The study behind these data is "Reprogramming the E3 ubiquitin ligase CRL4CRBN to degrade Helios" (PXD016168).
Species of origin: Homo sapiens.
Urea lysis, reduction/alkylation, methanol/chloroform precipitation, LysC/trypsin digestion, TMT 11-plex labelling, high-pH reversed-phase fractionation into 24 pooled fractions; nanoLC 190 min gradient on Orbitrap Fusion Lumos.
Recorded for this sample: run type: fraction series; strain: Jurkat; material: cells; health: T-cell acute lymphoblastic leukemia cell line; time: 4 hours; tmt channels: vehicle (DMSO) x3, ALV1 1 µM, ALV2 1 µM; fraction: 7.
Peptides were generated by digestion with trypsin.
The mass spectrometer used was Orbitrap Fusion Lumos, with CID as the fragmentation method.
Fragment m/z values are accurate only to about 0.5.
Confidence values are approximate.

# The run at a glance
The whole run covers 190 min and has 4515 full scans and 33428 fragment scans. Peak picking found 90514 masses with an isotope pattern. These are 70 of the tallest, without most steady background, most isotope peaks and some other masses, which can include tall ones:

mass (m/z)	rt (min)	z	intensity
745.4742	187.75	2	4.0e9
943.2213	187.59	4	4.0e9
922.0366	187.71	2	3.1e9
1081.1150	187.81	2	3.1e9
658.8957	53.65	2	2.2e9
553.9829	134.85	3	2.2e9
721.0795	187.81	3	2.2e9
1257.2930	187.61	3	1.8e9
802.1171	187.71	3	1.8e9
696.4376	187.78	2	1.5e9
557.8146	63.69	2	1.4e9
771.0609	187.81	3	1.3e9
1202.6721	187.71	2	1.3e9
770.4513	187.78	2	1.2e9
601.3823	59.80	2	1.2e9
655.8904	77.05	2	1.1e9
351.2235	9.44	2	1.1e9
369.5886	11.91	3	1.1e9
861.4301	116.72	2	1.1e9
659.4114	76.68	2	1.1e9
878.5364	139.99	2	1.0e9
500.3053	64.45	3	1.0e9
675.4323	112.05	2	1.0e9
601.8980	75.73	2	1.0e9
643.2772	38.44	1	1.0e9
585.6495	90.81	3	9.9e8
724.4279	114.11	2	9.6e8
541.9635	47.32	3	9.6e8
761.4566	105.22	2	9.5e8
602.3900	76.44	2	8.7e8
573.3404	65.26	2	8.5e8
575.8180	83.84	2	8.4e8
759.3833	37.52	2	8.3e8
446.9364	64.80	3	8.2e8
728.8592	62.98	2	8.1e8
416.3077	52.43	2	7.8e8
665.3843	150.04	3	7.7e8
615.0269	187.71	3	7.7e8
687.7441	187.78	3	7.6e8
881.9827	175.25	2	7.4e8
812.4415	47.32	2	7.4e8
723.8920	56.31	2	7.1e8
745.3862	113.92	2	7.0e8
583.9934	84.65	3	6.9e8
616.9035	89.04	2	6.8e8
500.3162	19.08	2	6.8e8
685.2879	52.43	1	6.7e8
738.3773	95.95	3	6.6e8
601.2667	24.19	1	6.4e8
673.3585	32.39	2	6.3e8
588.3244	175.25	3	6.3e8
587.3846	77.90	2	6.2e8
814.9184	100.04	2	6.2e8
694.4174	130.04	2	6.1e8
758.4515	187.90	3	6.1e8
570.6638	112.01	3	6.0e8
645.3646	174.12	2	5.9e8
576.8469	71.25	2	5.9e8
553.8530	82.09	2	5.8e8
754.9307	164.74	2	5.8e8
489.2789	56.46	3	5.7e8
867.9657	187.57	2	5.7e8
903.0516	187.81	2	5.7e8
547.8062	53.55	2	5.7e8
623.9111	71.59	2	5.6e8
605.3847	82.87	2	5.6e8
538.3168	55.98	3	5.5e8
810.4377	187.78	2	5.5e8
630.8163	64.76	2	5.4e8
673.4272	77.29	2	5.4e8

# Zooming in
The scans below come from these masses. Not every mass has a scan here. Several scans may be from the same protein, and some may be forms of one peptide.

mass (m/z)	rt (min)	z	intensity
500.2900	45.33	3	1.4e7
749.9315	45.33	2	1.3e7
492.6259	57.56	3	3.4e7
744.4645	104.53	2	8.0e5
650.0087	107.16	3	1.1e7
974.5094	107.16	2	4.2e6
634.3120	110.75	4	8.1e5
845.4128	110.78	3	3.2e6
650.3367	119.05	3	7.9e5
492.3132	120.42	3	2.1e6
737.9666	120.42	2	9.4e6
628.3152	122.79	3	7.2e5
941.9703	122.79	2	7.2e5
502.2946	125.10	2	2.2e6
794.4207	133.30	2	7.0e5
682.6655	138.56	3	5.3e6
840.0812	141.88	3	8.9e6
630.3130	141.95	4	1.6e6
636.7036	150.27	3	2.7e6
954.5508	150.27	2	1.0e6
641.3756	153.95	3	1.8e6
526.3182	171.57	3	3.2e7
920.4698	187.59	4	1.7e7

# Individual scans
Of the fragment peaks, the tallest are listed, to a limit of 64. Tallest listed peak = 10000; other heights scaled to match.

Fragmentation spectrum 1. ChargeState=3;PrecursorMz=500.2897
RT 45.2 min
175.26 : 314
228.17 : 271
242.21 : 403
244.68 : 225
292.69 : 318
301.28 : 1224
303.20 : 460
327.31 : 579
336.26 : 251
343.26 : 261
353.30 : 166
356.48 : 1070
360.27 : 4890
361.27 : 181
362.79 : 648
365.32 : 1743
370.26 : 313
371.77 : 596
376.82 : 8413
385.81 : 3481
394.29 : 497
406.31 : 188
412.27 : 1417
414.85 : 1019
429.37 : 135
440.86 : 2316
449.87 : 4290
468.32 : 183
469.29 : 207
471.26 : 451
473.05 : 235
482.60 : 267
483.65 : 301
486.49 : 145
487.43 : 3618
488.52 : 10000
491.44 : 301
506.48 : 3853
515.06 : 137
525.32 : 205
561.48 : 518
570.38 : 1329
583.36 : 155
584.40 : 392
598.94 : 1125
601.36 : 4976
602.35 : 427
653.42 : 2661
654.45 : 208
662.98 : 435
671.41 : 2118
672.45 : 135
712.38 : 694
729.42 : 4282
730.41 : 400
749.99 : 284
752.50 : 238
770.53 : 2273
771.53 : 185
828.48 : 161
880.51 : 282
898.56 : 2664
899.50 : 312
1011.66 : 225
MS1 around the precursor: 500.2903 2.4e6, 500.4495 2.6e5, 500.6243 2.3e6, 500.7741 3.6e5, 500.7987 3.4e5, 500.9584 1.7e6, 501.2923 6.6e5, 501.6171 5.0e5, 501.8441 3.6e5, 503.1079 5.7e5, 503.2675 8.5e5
What each peak is:
175.26,y1 +R
303.20,y2 +Q
360.27,y3 +G
601.36,y5 +IQ
729.42,y6 +Q
365.32,y6++
828.48,y7 +V
414.85,y7++
301.28,b1 +[TMT6plex]-A
487.43,b3 +SV
671.41,b5 +PS
770.53,b6 +V
385.81,b6++
898.56,b7 +Q
449.87,b7++
1011.66,b8 +I
506.48,b8++
570.38,b9++ +Q
598.94,b10++ +G
662.98,b11++ +Q
343.26,y3-NH3
471.26,y4-NH3
370.26,b2-H2O
469.29,b3-H2O
653.42,b5-H2O
752.50,b6-H2O
376.82,b6-H2O++
440.86,b7-H2O++
561.48,b9-H2O++
361.27,y3 M+1
602.35,y5 M+1
654.45,b5-H2O M+1
672.45,b5 M+1
730.41,y6 M+1
771.53,b6 M+1
899.50,b7 M+1
Peptide matches:
1) [TMT6plex]-ASVPSVQIQGQR (99%)
Protein: Transcriptional repressor p66-alpha (GATAD2A, Q86YP4)

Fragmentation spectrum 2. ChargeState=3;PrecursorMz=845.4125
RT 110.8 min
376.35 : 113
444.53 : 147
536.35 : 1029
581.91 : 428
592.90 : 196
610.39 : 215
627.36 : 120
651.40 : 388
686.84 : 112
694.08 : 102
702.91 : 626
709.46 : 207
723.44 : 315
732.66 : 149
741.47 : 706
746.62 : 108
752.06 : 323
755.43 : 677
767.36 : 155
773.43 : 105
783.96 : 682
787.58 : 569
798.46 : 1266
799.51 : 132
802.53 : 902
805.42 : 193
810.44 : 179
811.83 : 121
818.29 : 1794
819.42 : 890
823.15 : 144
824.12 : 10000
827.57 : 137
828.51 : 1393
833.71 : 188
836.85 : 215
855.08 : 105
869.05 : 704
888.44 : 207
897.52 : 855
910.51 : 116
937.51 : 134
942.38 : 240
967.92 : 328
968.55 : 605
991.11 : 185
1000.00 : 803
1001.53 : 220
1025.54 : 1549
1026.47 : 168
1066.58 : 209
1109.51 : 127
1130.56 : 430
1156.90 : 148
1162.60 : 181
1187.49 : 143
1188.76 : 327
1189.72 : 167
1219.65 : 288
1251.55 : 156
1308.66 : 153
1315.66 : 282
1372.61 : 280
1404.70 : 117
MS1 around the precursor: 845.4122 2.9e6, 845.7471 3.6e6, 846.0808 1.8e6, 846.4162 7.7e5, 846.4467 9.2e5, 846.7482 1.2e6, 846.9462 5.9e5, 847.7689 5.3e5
What each peak is:
536.35,y2 +C[Carbamidomethyl]K[TMT6plex]
651.40,y3 +D
798.46,y4 +F
897.52,y5 +V
968.55,y6 +A
1025.54,y7 +G
581.91,y8++ +H
1219.65,y9 +G
1404.70,y11 +GQ
702.91,y11++
824.12,y13++ +IE
741.47,b4
888.44,b5 +M[Oxidation]
1001.53,b6 +I
1130.56,b7 +E
1315.66,b9 +GQ
1372.61,b10 +G
755.43,b11++ +H
783.96,b12++ +G
869.05,b14++ +AV
942.38,b15++ +F
1000.00,b16++ +D
723.44,b4-H2O
799.51,y4 M+1
1026.47,y7 M+1
Peptide matches:
1) [TMT6plex]-SYFNM[Oxidation]IEGQGHGAVFDC[Carbamidomethyl]K[TMT6plex] (99%)
Protein: PH-interacting protein (PHIP, Q8WWQ0)

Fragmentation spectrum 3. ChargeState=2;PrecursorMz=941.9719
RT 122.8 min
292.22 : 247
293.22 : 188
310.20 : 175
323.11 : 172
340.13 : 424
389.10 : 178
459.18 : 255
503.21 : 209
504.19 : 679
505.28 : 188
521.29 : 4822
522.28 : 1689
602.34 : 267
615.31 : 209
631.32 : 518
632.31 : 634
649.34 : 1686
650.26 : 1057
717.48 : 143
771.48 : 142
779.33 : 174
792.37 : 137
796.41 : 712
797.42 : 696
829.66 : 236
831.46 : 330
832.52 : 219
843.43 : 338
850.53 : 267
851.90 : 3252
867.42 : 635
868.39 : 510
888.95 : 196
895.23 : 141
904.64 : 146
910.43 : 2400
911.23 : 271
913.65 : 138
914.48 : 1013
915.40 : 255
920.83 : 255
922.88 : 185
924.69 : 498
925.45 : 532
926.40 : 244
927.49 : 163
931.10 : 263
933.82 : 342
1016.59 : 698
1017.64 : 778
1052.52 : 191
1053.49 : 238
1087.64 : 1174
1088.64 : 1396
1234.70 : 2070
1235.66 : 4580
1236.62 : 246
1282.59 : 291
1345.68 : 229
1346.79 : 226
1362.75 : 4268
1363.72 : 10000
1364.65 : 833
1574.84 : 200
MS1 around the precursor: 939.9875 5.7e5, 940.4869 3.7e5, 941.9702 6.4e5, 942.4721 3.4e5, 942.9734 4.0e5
What each peak is:
310.20,y2 +QY
521.29,y4 +PN
649.34,y5 +Q
796.41,y6 +F
867.42,y7 +A
602.34,b3 +[TMT6plex]-MLQ
831.46,b5 +TQ
1016.59,b7 +NA
1087.64,b8 +A
1234.70,b9 +F
1362.75,b10 +Q
292.22,y2-H2O
503.21,y4-H2O
504.19,y4-NH3
631.32,y5-H2O
632.31,y5-NH3
850.53,y7-NH3
1345.68,b10-NH3
505.28,y4-NH3 M+1
522.28,y4 M+1
832.52,b5 M+1
1346.79,b10-NH3 M+1
Peptide matches:
1) [TMT6plex]-MLQTQNAAFQPNQY (99%)
Protein: 5'-3' exoribonuclease 2 (XRN2, Q9H0D6)

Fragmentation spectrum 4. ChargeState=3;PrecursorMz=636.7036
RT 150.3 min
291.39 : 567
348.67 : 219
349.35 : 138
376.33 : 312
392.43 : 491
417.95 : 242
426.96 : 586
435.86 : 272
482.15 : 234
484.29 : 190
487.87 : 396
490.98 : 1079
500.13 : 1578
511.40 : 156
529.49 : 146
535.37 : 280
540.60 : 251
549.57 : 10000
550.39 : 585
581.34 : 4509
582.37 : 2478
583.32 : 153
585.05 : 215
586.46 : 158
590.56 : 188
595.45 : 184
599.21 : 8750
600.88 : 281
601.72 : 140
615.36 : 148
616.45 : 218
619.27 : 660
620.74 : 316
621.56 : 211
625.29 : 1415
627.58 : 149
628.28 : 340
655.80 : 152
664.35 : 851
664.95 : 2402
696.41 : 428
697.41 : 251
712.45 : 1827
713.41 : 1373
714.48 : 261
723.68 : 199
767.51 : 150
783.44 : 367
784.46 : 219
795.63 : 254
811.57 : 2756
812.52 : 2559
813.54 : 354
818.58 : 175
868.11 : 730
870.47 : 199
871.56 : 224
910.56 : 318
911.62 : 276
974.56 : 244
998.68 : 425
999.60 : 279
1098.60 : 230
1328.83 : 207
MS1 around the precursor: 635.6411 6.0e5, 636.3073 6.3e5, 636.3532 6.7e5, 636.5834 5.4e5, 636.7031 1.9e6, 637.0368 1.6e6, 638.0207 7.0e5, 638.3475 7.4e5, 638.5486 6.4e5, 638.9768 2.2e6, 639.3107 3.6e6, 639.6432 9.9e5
What each peak is:
484.29,y4
581.34,y5 +P
712.45,y6 +M
811.57,y7 +V
910.56,y8 +V
625.29,b4
696.41,b5 +A
870.47,b7 +SS
500.13,b8++ +Q
549.57,b9++ +V
599.21,b10++ +V
664.35,b11++ +M
490.98,b8-H2O++
Peptide matches:
1) [TMT6plex]-LGPQASSQVVMPPLVR (99%)
Protein: Transcriptional repressor p66-alpha (GATAD2A, Q86YP4)

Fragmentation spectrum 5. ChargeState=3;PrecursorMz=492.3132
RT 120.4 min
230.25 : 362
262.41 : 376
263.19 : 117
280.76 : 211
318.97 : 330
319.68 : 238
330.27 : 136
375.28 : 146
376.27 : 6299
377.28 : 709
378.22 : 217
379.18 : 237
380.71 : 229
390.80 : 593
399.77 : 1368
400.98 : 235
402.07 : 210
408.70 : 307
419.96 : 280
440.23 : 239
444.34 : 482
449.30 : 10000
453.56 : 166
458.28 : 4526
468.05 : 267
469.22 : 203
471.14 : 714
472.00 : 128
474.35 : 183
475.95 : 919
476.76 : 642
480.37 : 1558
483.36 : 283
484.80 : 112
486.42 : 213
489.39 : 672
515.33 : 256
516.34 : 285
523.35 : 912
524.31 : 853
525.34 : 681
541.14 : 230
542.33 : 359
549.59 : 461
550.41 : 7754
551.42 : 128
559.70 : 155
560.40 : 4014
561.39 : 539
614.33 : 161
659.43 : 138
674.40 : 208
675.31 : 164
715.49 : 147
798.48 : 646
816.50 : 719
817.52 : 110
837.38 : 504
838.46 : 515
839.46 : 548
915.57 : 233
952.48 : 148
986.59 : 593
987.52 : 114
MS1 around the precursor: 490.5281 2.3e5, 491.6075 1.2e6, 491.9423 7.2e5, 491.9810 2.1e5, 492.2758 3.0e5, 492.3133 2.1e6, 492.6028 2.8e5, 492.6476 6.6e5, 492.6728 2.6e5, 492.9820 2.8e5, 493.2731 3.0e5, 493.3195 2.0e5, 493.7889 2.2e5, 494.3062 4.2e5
What each peak is:
376.27,y1 +K[TMT6plex]
489.39,y2 +L
560.40,y3 +A
280.76,y3++
380.71,y5++ +TV
516.34,y8++ +GLT
444.34,b2 +[TMT6plex]-VN[Deamidated]
715.49,b5 +GLT
816.50,b6 +T
915.57,b7 +V
458.28,b7++
986.59,b8 +A
550.41,b9++ +L
483.36,b3-H2O
798.48,b6-H2O
399.77,b6-H2O++
449.30,b7-H2O++
377.28,y1 M+1
561.39,y3 M+1
817.52,b6 M+1
987.52,b8 M+1
Peptide matches:
1) [TMT6plex]-VN[Deamidated]GLTTVALK[TMT6plex] (95%)
Protein: Transcriptional repressor p66-alpha (GATAD2A, Q86YP4)

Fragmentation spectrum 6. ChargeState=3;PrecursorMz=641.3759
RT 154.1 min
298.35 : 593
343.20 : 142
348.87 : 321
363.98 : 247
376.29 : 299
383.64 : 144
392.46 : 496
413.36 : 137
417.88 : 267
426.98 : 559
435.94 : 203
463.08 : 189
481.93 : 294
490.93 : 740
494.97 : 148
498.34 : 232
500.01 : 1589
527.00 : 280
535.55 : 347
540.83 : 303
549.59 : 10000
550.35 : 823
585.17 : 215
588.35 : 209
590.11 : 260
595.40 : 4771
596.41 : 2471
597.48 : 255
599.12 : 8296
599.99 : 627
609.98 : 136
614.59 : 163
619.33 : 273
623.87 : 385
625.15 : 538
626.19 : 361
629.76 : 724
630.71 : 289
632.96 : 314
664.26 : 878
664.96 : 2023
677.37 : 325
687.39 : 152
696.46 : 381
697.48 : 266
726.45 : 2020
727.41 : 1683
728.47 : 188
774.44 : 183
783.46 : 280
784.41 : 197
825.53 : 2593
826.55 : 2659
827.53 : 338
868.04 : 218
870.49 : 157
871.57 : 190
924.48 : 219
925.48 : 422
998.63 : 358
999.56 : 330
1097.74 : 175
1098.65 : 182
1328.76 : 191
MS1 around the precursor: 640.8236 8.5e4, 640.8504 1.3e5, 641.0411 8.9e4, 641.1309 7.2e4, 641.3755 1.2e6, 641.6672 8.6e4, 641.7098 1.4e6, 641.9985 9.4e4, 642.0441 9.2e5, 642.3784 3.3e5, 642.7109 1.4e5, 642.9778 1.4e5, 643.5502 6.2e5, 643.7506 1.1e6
Compared with scan 4, the neutral mass is about 14.02 Da heavier. Recurring here: scan 4's b5, b7, b8++, b9++, b10++ and b11++. Shifted by that mass: that scan's y4 to 498.34, y5 to 595.40, y6 to 726.45, y7 to 825.53, y8 to 924.48.
What each peak is:
498.34,y4
595.40,y5 +P
298.35,y5++
726.45,y6 +M
825.53,y7 +V
924.48,y8 +V
527.00,y9++ +Q
696.46,b5
783.46,b6 +S
870.49,b7 +S
998.63,b8 +Q
500.01,b8++
549.59,b9++ +V
599.12,b10++ +V
664.26,b11++ +M
490.93,b8-H2O++
596.41,y5 M+1
Peptide matches:
1) [TMT6plex]-LGPQASSQVVMPPLVR[Methyl] (85%)
Protein: Transcriptional repressor p66-alpha (GATAD2A, Q86YP4)

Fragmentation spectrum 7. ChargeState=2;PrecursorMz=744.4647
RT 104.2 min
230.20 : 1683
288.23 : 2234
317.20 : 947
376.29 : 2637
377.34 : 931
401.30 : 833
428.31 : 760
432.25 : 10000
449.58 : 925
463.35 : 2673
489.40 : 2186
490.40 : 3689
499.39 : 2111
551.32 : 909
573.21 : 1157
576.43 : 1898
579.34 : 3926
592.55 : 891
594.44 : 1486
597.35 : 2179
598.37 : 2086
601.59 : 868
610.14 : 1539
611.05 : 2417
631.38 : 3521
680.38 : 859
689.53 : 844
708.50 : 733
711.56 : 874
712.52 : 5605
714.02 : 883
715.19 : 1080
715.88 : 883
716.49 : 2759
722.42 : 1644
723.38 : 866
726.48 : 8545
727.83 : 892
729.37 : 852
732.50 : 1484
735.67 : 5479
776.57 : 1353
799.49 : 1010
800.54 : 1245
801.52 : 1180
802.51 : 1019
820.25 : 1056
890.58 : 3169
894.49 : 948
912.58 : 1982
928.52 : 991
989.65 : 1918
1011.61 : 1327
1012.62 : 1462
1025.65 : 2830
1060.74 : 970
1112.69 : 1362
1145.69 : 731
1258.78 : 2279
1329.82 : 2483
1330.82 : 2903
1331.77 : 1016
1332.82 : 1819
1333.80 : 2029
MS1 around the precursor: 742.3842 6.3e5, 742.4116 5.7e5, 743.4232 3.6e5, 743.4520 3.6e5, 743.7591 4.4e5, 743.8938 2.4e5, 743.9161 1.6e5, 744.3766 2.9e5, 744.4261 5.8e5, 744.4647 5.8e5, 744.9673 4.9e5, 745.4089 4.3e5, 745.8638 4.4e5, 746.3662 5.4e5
What each peak is:
376.29,y1 +K[TMT6plex]
463.35,y2 +S
576.43,y3 +I
689.53,y4 +L
776.57,y5 +S
890.58,y6 +N
989.65,y7 +V
1060.74,y8 +A
428.31,b2 +[TMT6plex]-PT
499.39,b3 +A
598.37,b4 +V
712.52,b5 +N
799.49,b6 +S
912.58,b7 +L
1025.65,b8 +I
1112.69,b9 +S
894.49,b7-H2O
735.67,precursor-H2O++
377.34,y1 M+1
Peptide matches:
1) [TMT6plex]-PTAVNSLISK[TMT6plex] (99%)
Protein: E3 UFM1-protein ligase 1 (UFL1, O94874)

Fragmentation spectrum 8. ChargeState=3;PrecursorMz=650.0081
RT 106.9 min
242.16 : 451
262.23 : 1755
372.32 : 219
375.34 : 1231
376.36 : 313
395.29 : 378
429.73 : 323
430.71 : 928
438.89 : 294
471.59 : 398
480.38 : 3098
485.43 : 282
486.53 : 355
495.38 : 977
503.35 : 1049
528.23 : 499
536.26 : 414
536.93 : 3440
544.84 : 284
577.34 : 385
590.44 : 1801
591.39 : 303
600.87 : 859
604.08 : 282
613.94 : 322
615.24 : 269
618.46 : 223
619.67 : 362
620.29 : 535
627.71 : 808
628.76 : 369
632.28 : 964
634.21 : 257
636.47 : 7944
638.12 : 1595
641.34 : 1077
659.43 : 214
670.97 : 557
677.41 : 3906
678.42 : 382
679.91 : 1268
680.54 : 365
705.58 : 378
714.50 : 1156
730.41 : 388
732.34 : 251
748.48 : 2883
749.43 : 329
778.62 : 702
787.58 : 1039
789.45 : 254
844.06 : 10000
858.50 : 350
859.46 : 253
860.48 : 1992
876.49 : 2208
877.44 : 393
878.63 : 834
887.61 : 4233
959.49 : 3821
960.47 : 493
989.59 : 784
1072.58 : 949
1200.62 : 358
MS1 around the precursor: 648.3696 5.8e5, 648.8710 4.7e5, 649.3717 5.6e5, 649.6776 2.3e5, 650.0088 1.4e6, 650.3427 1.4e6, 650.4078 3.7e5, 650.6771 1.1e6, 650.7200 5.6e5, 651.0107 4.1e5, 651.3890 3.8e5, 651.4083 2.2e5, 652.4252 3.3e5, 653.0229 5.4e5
What each peak is:
262.23,y2 +SR
375.34,y3 +L
503.35,y4 +Q
590.44,y5 +S
677.41,y6 +S
748.48,y7 +A
876.49,y8 +Q
438.89,y8++
989.59,y9 +L
495.38,y9++
544.84,y10++ +V
618.46,b3 +[TMT6plex]-DWS
732.34,b4 +N
789.45,b5 +G
860.48,b6 +A
959.49,b7 +V
480.38,b7++
1072.58,b8 +L
536.93,b8++
1200.62,b9 +Q
600.87,b9++
636.47,b10++ +A
679.91,b11++ +S
787.58,b13++ +SQ
844.06,b14++ +L
887.61,b15++ +S
485.43,y4-H2O
659.43,y6-H2O
730.41,y7-H2O
858.50,y8-H2O
670.97,b11-H2O++
878.63,b15-H2O++
714.50,b12-H2O++ or b4-H2O
376.36,y3 M+1
591.39,y5 M+1
678.42,y6 M+1
749.43,y7 M+1
877.44,y8 M+1
960.47,b7 M+1
Peptide matches:
1) [TMT6plex]-DWSNGAVLQASSQLSR (99%)
Protein: Transcriptional repressor p66-alpha (GATAD2A, Q86YP4)

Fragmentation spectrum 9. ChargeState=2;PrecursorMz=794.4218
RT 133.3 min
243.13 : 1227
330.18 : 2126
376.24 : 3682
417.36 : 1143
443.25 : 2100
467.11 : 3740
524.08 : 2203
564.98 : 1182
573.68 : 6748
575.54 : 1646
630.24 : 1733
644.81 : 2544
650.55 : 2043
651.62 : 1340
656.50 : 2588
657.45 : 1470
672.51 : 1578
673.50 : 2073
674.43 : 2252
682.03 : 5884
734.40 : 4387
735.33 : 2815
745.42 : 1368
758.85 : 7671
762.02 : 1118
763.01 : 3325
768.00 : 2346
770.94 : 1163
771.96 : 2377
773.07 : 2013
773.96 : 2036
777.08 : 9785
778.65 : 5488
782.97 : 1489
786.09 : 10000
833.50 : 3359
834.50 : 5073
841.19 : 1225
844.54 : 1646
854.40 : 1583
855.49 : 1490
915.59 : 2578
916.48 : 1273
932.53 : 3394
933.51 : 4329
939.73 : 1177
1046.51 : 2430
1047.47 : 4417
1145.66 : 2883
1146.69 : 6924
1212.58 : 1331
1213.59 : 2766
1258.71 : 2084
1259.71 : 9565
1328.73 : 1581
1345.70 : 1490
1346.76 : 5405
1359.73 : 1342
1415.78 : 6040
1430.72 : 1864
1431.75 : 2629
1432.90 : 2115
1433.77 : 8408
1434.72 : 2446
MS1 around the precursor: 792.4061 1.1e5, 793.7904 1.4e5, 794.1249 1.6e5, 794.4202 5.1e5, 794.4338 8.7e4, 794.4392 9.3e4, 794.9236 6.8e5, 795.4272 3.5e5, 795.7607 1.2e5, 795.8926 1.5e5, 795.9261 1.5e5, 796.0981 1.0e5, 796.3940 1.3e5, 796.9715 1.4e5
What each peak is:
243.13,y2 +SH
330.18,y3 +S
443.25,y4 +L
656.50,y6 +NV
854.40,y8 +VV
734.40,b5
833.50,b6 +V
932.53,b7 +V
1046.51,b8 +N
1145.66,b9 +V
1258.71,b10 +L
1345.70,b11 +S
915.59,b7-NH3
1328.73,b11-NH3
1415.78,b12-NH3
657.45,y6 M+1
916.48,b7-NH3 M+1
Peptide matches:
1) [TMT6plex]-FGNADVVNVLSSH (99%)
Protein: Ankyrin repeat and LEM domain-containing protein 2 (ANKLE2, Q86XL3)

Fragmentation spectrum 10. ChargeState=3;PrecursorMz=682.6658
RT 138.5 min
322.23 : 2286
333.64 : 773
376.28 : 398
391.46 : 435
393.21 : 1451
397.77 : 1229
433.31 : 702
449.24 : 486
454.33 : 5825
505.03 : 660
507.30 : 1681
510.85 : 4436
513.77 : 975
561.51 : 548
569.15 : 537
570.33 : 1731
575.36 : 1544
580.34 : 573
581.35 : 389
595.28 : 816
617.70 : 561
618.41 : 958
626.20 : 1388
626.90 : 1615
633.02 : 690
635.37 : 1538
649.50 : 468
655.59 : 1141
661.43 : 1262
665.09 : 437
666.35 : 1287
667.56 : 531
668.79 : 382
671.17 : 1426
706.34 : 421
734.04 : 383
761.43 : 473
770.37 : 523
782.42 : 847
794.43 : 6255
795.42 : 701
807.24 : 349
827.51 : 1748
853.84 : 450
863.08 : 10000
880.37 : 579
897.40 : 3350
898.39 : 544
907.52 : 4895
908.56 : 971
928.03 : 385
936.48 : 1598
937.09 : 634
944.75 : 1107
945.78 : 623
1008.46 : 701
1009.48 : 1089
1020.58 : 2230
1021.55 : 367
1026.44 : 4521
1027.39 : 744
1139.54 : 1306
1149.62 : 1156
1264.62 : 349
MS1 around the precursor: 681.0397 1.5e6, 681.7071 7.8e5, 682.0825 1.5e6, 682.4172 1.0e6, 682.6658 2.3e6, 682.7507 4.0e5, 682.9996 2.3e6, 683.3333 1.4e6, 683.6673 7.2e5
What each peak is:
322.23,y2 +FR
393.21,y3 +A
507.30,y4 +N
635.37,y5 +Q
782.42,y6 +M[Oxidation]
897.40,y7 +D
449.24,y7++
1026.44,y8 +E
513.77,y8++
1139.54,y9 +L
570.33,y9++
626.90,y10++ +L
595.28,b3 +[TMT6plex]-SDY
666.35,b4 +A
794.43,b5 +Q
397.77,b5++
907.52,b6 +L
454.33,b6++
1020.58,b7 +L
510.85,b7++
1149.62,b8 +E
575.36,b8++
1264.62,b9 +D
633.02,b9++
706.34,b10++ +M[Oxidation]
770.37,b11++ +Q
827.51,b12++ +N
863.08,b13++ +A
936.48,b14++ +F
376.28,y3-NH3
880.37,y7-NH3
1008.46,y8-H2O
761.43,b11-H2O++
795.42,b5 M+1
898.39,y7 M+1
908.56,b6 M+1
1021.55,b7 M+1
1027.39,y8 M+1
Peptide matches:
1) [TMT6plex]-SDYAQLLEDM[Oxidation]QNAFR (99%)
Protein: V-type proton ATPase catalytic subunit A (ATP6V1A, P38606)

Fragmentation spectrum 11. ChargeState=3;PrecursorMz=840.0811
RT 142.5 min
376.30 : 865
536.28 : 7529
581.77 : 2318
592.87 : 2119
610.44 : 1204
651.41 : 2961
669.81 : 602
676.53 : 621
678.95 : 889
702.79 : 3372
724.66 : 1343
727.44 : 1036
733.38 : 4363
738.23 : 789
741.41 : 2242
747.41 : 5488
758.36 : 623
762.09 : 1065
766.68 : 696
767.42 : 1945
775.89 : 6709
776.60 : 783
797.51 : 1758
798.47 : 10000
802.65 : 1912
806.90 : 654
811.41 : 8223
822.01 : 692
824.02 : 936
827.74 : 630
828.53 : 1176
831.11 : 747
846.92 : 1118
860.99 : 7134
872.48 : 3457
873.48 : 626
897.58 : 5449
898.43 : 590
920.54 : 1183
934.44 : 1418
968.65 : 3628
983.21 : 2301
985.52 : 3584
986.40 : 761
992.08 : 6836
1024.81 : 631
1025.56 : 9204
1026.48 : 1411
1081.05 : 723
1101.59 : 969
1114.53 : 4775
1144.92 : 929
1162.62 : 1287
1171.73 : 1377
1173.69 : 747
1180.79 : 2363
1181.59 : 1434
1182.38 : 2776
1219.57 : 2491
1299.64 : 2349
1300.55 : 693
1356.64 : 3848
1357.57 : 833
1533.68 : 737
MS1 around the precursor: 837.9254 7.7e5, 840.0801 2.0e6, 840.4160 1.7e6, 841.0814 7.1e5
Relative to scan 2, this peptide measures about 15.99 Da lighter. Shared peaks include scan 2's y4, y5, y6, y7, y8++, y9, y11++ and y13++. Shifted by that mass: that scan's b5 to 872.48, b6 to 985.52, b7 to 1114.53, b9 to 1299.64, b10 to 1356.64.
What each peak is:
376.30,y1 +K[TMT6plex]
536.28,y2 +C[Carbamidomethyl]
651.41,y3 +D
798.47,y4 +F
897.58,y5 +V
968.65,y6 +A
1025.56,y7 +G
1162.62,y8 +H
581.77,y8++
1219.57,y9 +G
610.44,y9++
702.79,y11++ +GQ
824.02,y13++ +IE
1101.59,y17++
741.41,b4
872.48,b5 +M
985.52,b6 +I
1114.53,b7 +E
1171.73,b8 +G
1299.64,b9 +Q
1356.64,b10 +G
678.95,b10++
747.41,b11++ +H
775.89,b12++ +G
811.41,b13++ +A
860.99,b14++ +V
934.44,b15++ +F
992.08,b16++ +D
758.36,y12-H2O++
669.81,b10-H2O++
802.65,b13-H2O++
983.21,b16-H2O++
873.48,b5 M+1
898.43,y5 M+1
986.40,b6 M+1
1026.48,y7 M+1
1300.55,b9 M+1
1357.57,b10 M+1
Peptide matches:
1) [TMT6plex]-SYFNMIEGQGHGAVFDC[Carbamidomethyl]K[TMT6plex] (99%)
Protein: PH-interacting protein (PHIP, Q8WWQ0)

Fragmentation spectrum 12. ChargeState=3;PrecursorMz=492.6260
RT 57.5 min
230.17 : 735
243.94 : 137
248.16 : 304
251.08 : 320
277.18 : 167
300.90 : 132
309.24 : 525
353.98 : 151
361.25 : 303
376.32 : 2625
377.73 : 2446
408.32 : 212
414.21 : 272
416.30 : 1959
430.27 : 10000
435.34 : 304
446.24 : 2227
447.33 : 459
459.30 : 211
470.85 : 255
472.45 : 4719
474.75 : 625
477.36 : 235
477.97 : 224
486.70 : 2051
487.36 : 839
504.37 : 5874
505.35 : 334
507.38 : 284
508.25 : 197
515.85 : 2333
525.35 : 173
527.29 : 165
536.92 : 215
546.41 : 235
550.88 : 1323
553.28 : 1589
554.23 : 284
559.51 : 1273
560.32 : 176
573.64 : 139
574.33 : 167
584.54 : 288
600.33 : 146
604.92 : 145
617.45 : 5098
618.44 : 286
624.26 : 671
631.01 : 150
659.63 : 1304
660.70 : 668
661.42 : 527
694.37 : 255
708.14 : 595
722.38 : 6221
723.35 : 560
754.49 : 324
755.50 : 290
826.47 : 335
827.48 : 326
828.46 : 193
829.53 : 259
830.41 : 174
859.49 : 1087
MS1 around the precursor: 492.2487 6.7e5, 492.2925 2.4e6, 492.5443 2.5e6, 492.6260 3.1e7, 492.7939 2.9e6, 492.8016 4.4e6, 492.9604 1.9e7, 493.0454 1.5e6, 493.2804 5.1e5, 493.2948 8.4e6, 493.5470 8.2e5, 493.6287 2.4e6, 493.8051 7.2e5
What each peak is:
376.32,y1 +K[TMT6plex]
504.37,y2 +Q
617.45,y3 +L
309.24,y3++
754.49,y4 +H
377.73,y4++
459.30,y5++ +Y
515.85,y6++ +L
446.24,b2 +[TMT6plex]-TD
559.51,b3 +L
722.38,b4 +Y
859.49,b5 +H
430.27,b5++
550.88,b7++ +LQ
447.33,b2 M+1
505.35,y2 M+1
560.32,b3 M+1
618.44,y3 M+1
723.35,b4 M+1
Peptide matches:
1) [TMT6plex]-TDLYHLQK[TMT6plex] (99%)
Protein: Origin recognition complex subunit 3 (ORC3, Q9UBD5)

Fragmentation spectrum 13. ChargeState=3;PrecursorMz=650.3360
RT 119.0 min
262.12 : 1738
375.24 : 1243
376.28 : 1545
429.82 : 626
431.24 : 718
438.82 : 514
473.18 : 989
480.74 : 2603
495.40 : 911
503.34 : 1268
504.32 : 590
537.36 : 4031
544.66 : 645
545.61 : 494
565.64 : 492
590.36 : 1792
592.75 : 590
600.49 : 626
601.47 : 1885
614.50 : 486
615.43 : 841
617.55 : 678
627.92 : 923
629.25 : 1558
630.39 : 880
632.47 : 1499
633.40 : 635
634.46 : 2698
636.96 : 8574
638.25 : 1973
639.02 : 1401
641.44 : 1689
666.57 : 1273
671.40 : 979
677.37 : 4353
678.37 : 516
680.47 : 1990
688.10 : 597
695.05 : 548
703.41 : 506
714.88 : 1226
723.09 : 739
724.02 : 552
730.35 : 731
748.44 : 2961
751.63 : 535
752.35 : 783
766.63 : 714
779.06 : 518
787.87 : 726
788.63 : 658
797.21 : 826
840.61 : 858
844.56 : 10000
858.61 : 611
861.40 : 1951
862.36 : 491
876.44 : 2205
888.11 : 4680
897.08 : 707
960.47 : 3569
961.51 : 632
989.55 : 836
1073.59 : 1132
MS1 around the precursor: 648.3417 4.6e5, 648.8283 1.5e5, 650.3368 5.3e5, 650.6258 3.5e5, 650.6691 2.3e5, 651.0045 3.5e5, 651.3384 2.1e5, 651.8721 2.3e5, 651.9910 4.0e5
Against scan 8, this peptide measures about 0.98 Da heavier. Recurring here: that scan's y4, y5, y6, y7, y8, y8++, y9 and y9++.
What each peak is:
262.12,y2 +SR
375.24,y3 +L
503.34,y4 +Q
590.36,y5 +S
677.37,y6 +S
748.44,y7 +A
876.44,y8 +Q
438.82,y8++
989.55,y9 +L
495.40,y9++
666.57,y13++
861.40,b6
960.47,b7 +V
480.74,b7++
1073.59,b8 +L
537.36,b8++
601.47,b9++ +Q
636.96,b10++ +A
680.47,b11++ +S
787.87,b13++ +SQ
844.56,b14++ +L
888.11,b15++ +S
730.35,y7-H2O
429.82,y8-H2O++
627.92,b10-H2O++
671.40,b11-H2O++
714.88,b12-H2O++
779.06,b13-H2O++
678.37,y6 M+1
862.36,b6 M+1
961.51,b7 M+1
Peptide matches:
1) [TMT6plex]-DWSN[Deamidated]GAVLQASSQLSR (95%)
Protein: Transcriptional repressor p66-alpha (GATAD2A, Q86YP4)

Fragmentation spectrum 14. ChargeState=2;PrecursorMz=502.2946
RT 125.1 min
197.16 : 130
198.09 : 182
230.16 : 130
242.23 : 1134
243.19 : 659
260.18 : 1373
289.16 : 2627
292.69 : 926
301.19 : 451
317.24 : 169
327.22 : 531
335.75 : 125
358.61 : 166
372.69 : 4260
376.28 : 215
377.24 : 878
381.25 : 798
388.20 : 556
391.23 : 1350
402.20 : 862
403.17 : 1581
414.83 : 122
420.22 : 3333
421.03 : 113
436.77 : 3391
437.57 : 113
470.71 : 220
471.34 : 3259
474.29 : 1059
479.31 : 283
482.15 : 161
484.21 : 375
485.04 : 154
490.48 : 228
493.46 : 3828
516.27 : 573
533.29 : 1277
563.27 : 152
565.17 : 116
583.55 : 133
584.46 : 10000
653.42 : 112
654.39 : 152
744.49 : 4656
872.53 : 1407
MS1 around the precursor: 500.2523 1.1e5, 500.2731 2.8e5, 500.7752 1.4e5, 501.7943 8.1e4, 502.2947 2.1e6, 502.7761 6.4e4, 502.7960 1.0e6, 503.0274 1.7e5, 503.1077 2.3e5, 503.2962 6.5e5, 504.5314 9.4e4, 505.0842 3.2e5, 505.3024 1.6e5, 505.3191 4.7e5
What each peak is:
260.18,y2 +QL
420.22,y3 +C[Carbamidomethyl]
533.29,y4 +I
301.19,b1 +[TMT6plex]-A
471.34,b3 +GI
584.46,b4 +I
744.49,b5 +C[Carbamidomethyl]
872.53,b6 +Q
242.23,y2-H2O
402.20,y3-H2O
403.17,y3-NH3
516.27,y4-NH3
493.46,precursor-H2O++
421.03,y3 M+1
Peptide matches:
1) [TMT6plex]-AGIIC[Carbamidomethyl]QL (99%)
Protein: DNA replication licensing factor MCM4 (MCM4, P33991)

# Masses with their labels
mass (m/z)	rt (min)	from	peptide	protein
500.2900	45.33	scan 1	[TMT6plex]-ASVPSVQIQGQR	GATAD2A
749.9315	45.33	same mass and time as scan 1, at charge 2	[TMT6plex]-ASVPSVQIQGQR	GATAD2A
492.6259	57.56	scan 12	[TMT6plex]-TDLYHLQK[TMT6plex]	ORC3
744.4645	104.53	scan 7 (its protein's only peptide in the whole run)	[TMT6plex]-PTAVNSLISK[TMT6plex]	UFL1 (rests on one peptide)
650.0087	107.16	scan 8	[TMT6plex]-DWSNGAVLQASSQLSR	GATAD2A
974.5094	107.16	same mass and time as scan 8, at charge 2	[TMT6plex]-DWSNGAVLQASSQLSR	GATAD2A
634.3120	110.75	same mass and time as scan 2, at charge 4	[TMT6plex]-SYFNM[Oxidation]IEGQGHGAVFDC[Carbamidomethyl]K[TMT6plex]	PHIP
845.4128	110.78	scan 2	[TMT6plex]-SYFNM[Oxidation]IEGQGHGAVFDC[Carbamidomethyl]K[TMT6plex]	PHIP
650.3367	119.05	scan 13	[TMT6plex]-DWSN[Deamidated]GAVLQASSQLSR	GATAD2A
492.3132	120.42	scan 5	[TMT6plex]-VN[Deamidated]GLTTVALK[TMT6plex]	GATAD2A
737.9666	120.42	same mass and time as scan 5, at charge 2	[TMT6plex]-VN[Deamidated]GLTTVALK[TMT6plex]	GATAD2A
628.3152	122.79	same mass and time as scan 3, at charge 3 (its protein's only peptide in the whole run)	[TMT6plex]-MLQTQNAAFQPNQY	XRN2 (rests on one peptide)
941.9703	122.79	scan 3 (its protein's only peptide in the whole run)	[TMT6plex]-MLQTQNAAFQPNQY	XRN2 (rests on one peptide)
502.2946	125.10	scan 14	[TMT6plex]-AGIIC[Carbamidomethyl]QL	MCM4
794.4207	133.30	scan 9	[TMT6plex]-FGNADVVNVLSSH	ANKLE2
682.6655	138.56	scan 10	[TMT6plex]-SDYAQLLEDM[Oxidation]QNAFR	ATP6V1A
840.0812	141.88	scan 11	[TMT6plex]-SYFNMIEGQGHGAVFDC[Carbamidomethyl]K[TMT6plex]	PHIP
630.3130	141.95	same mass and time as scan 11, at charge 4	[TMT6plex]-SYFNMIEGQGHGAVFDC[Carbamidomethyl]K[TMT6plex]	PHIP
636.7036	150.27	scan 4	[TMT6plex]-LGPQASSQVVMPPLVR	GATAD2A
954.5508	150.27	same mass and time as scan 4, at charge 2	[TMT6plex]-LGPQASSQVVMPPLVR	GATAD2A
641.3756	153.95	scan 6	[TMT6plex]-LGPQASSQVVMPPLVR[Methyl]	GATAD2A
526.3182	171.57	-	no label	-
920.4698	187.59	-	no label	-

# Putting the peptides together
- Scans 1, 4, 5, 6, 8 and 13: 4 peptides of Transcriptional repressor p66-alpha (GATAD2A, Q86YP4). These scans cover residues 117-126, 234-249, 274-285 and 517-532 of its 633 residues.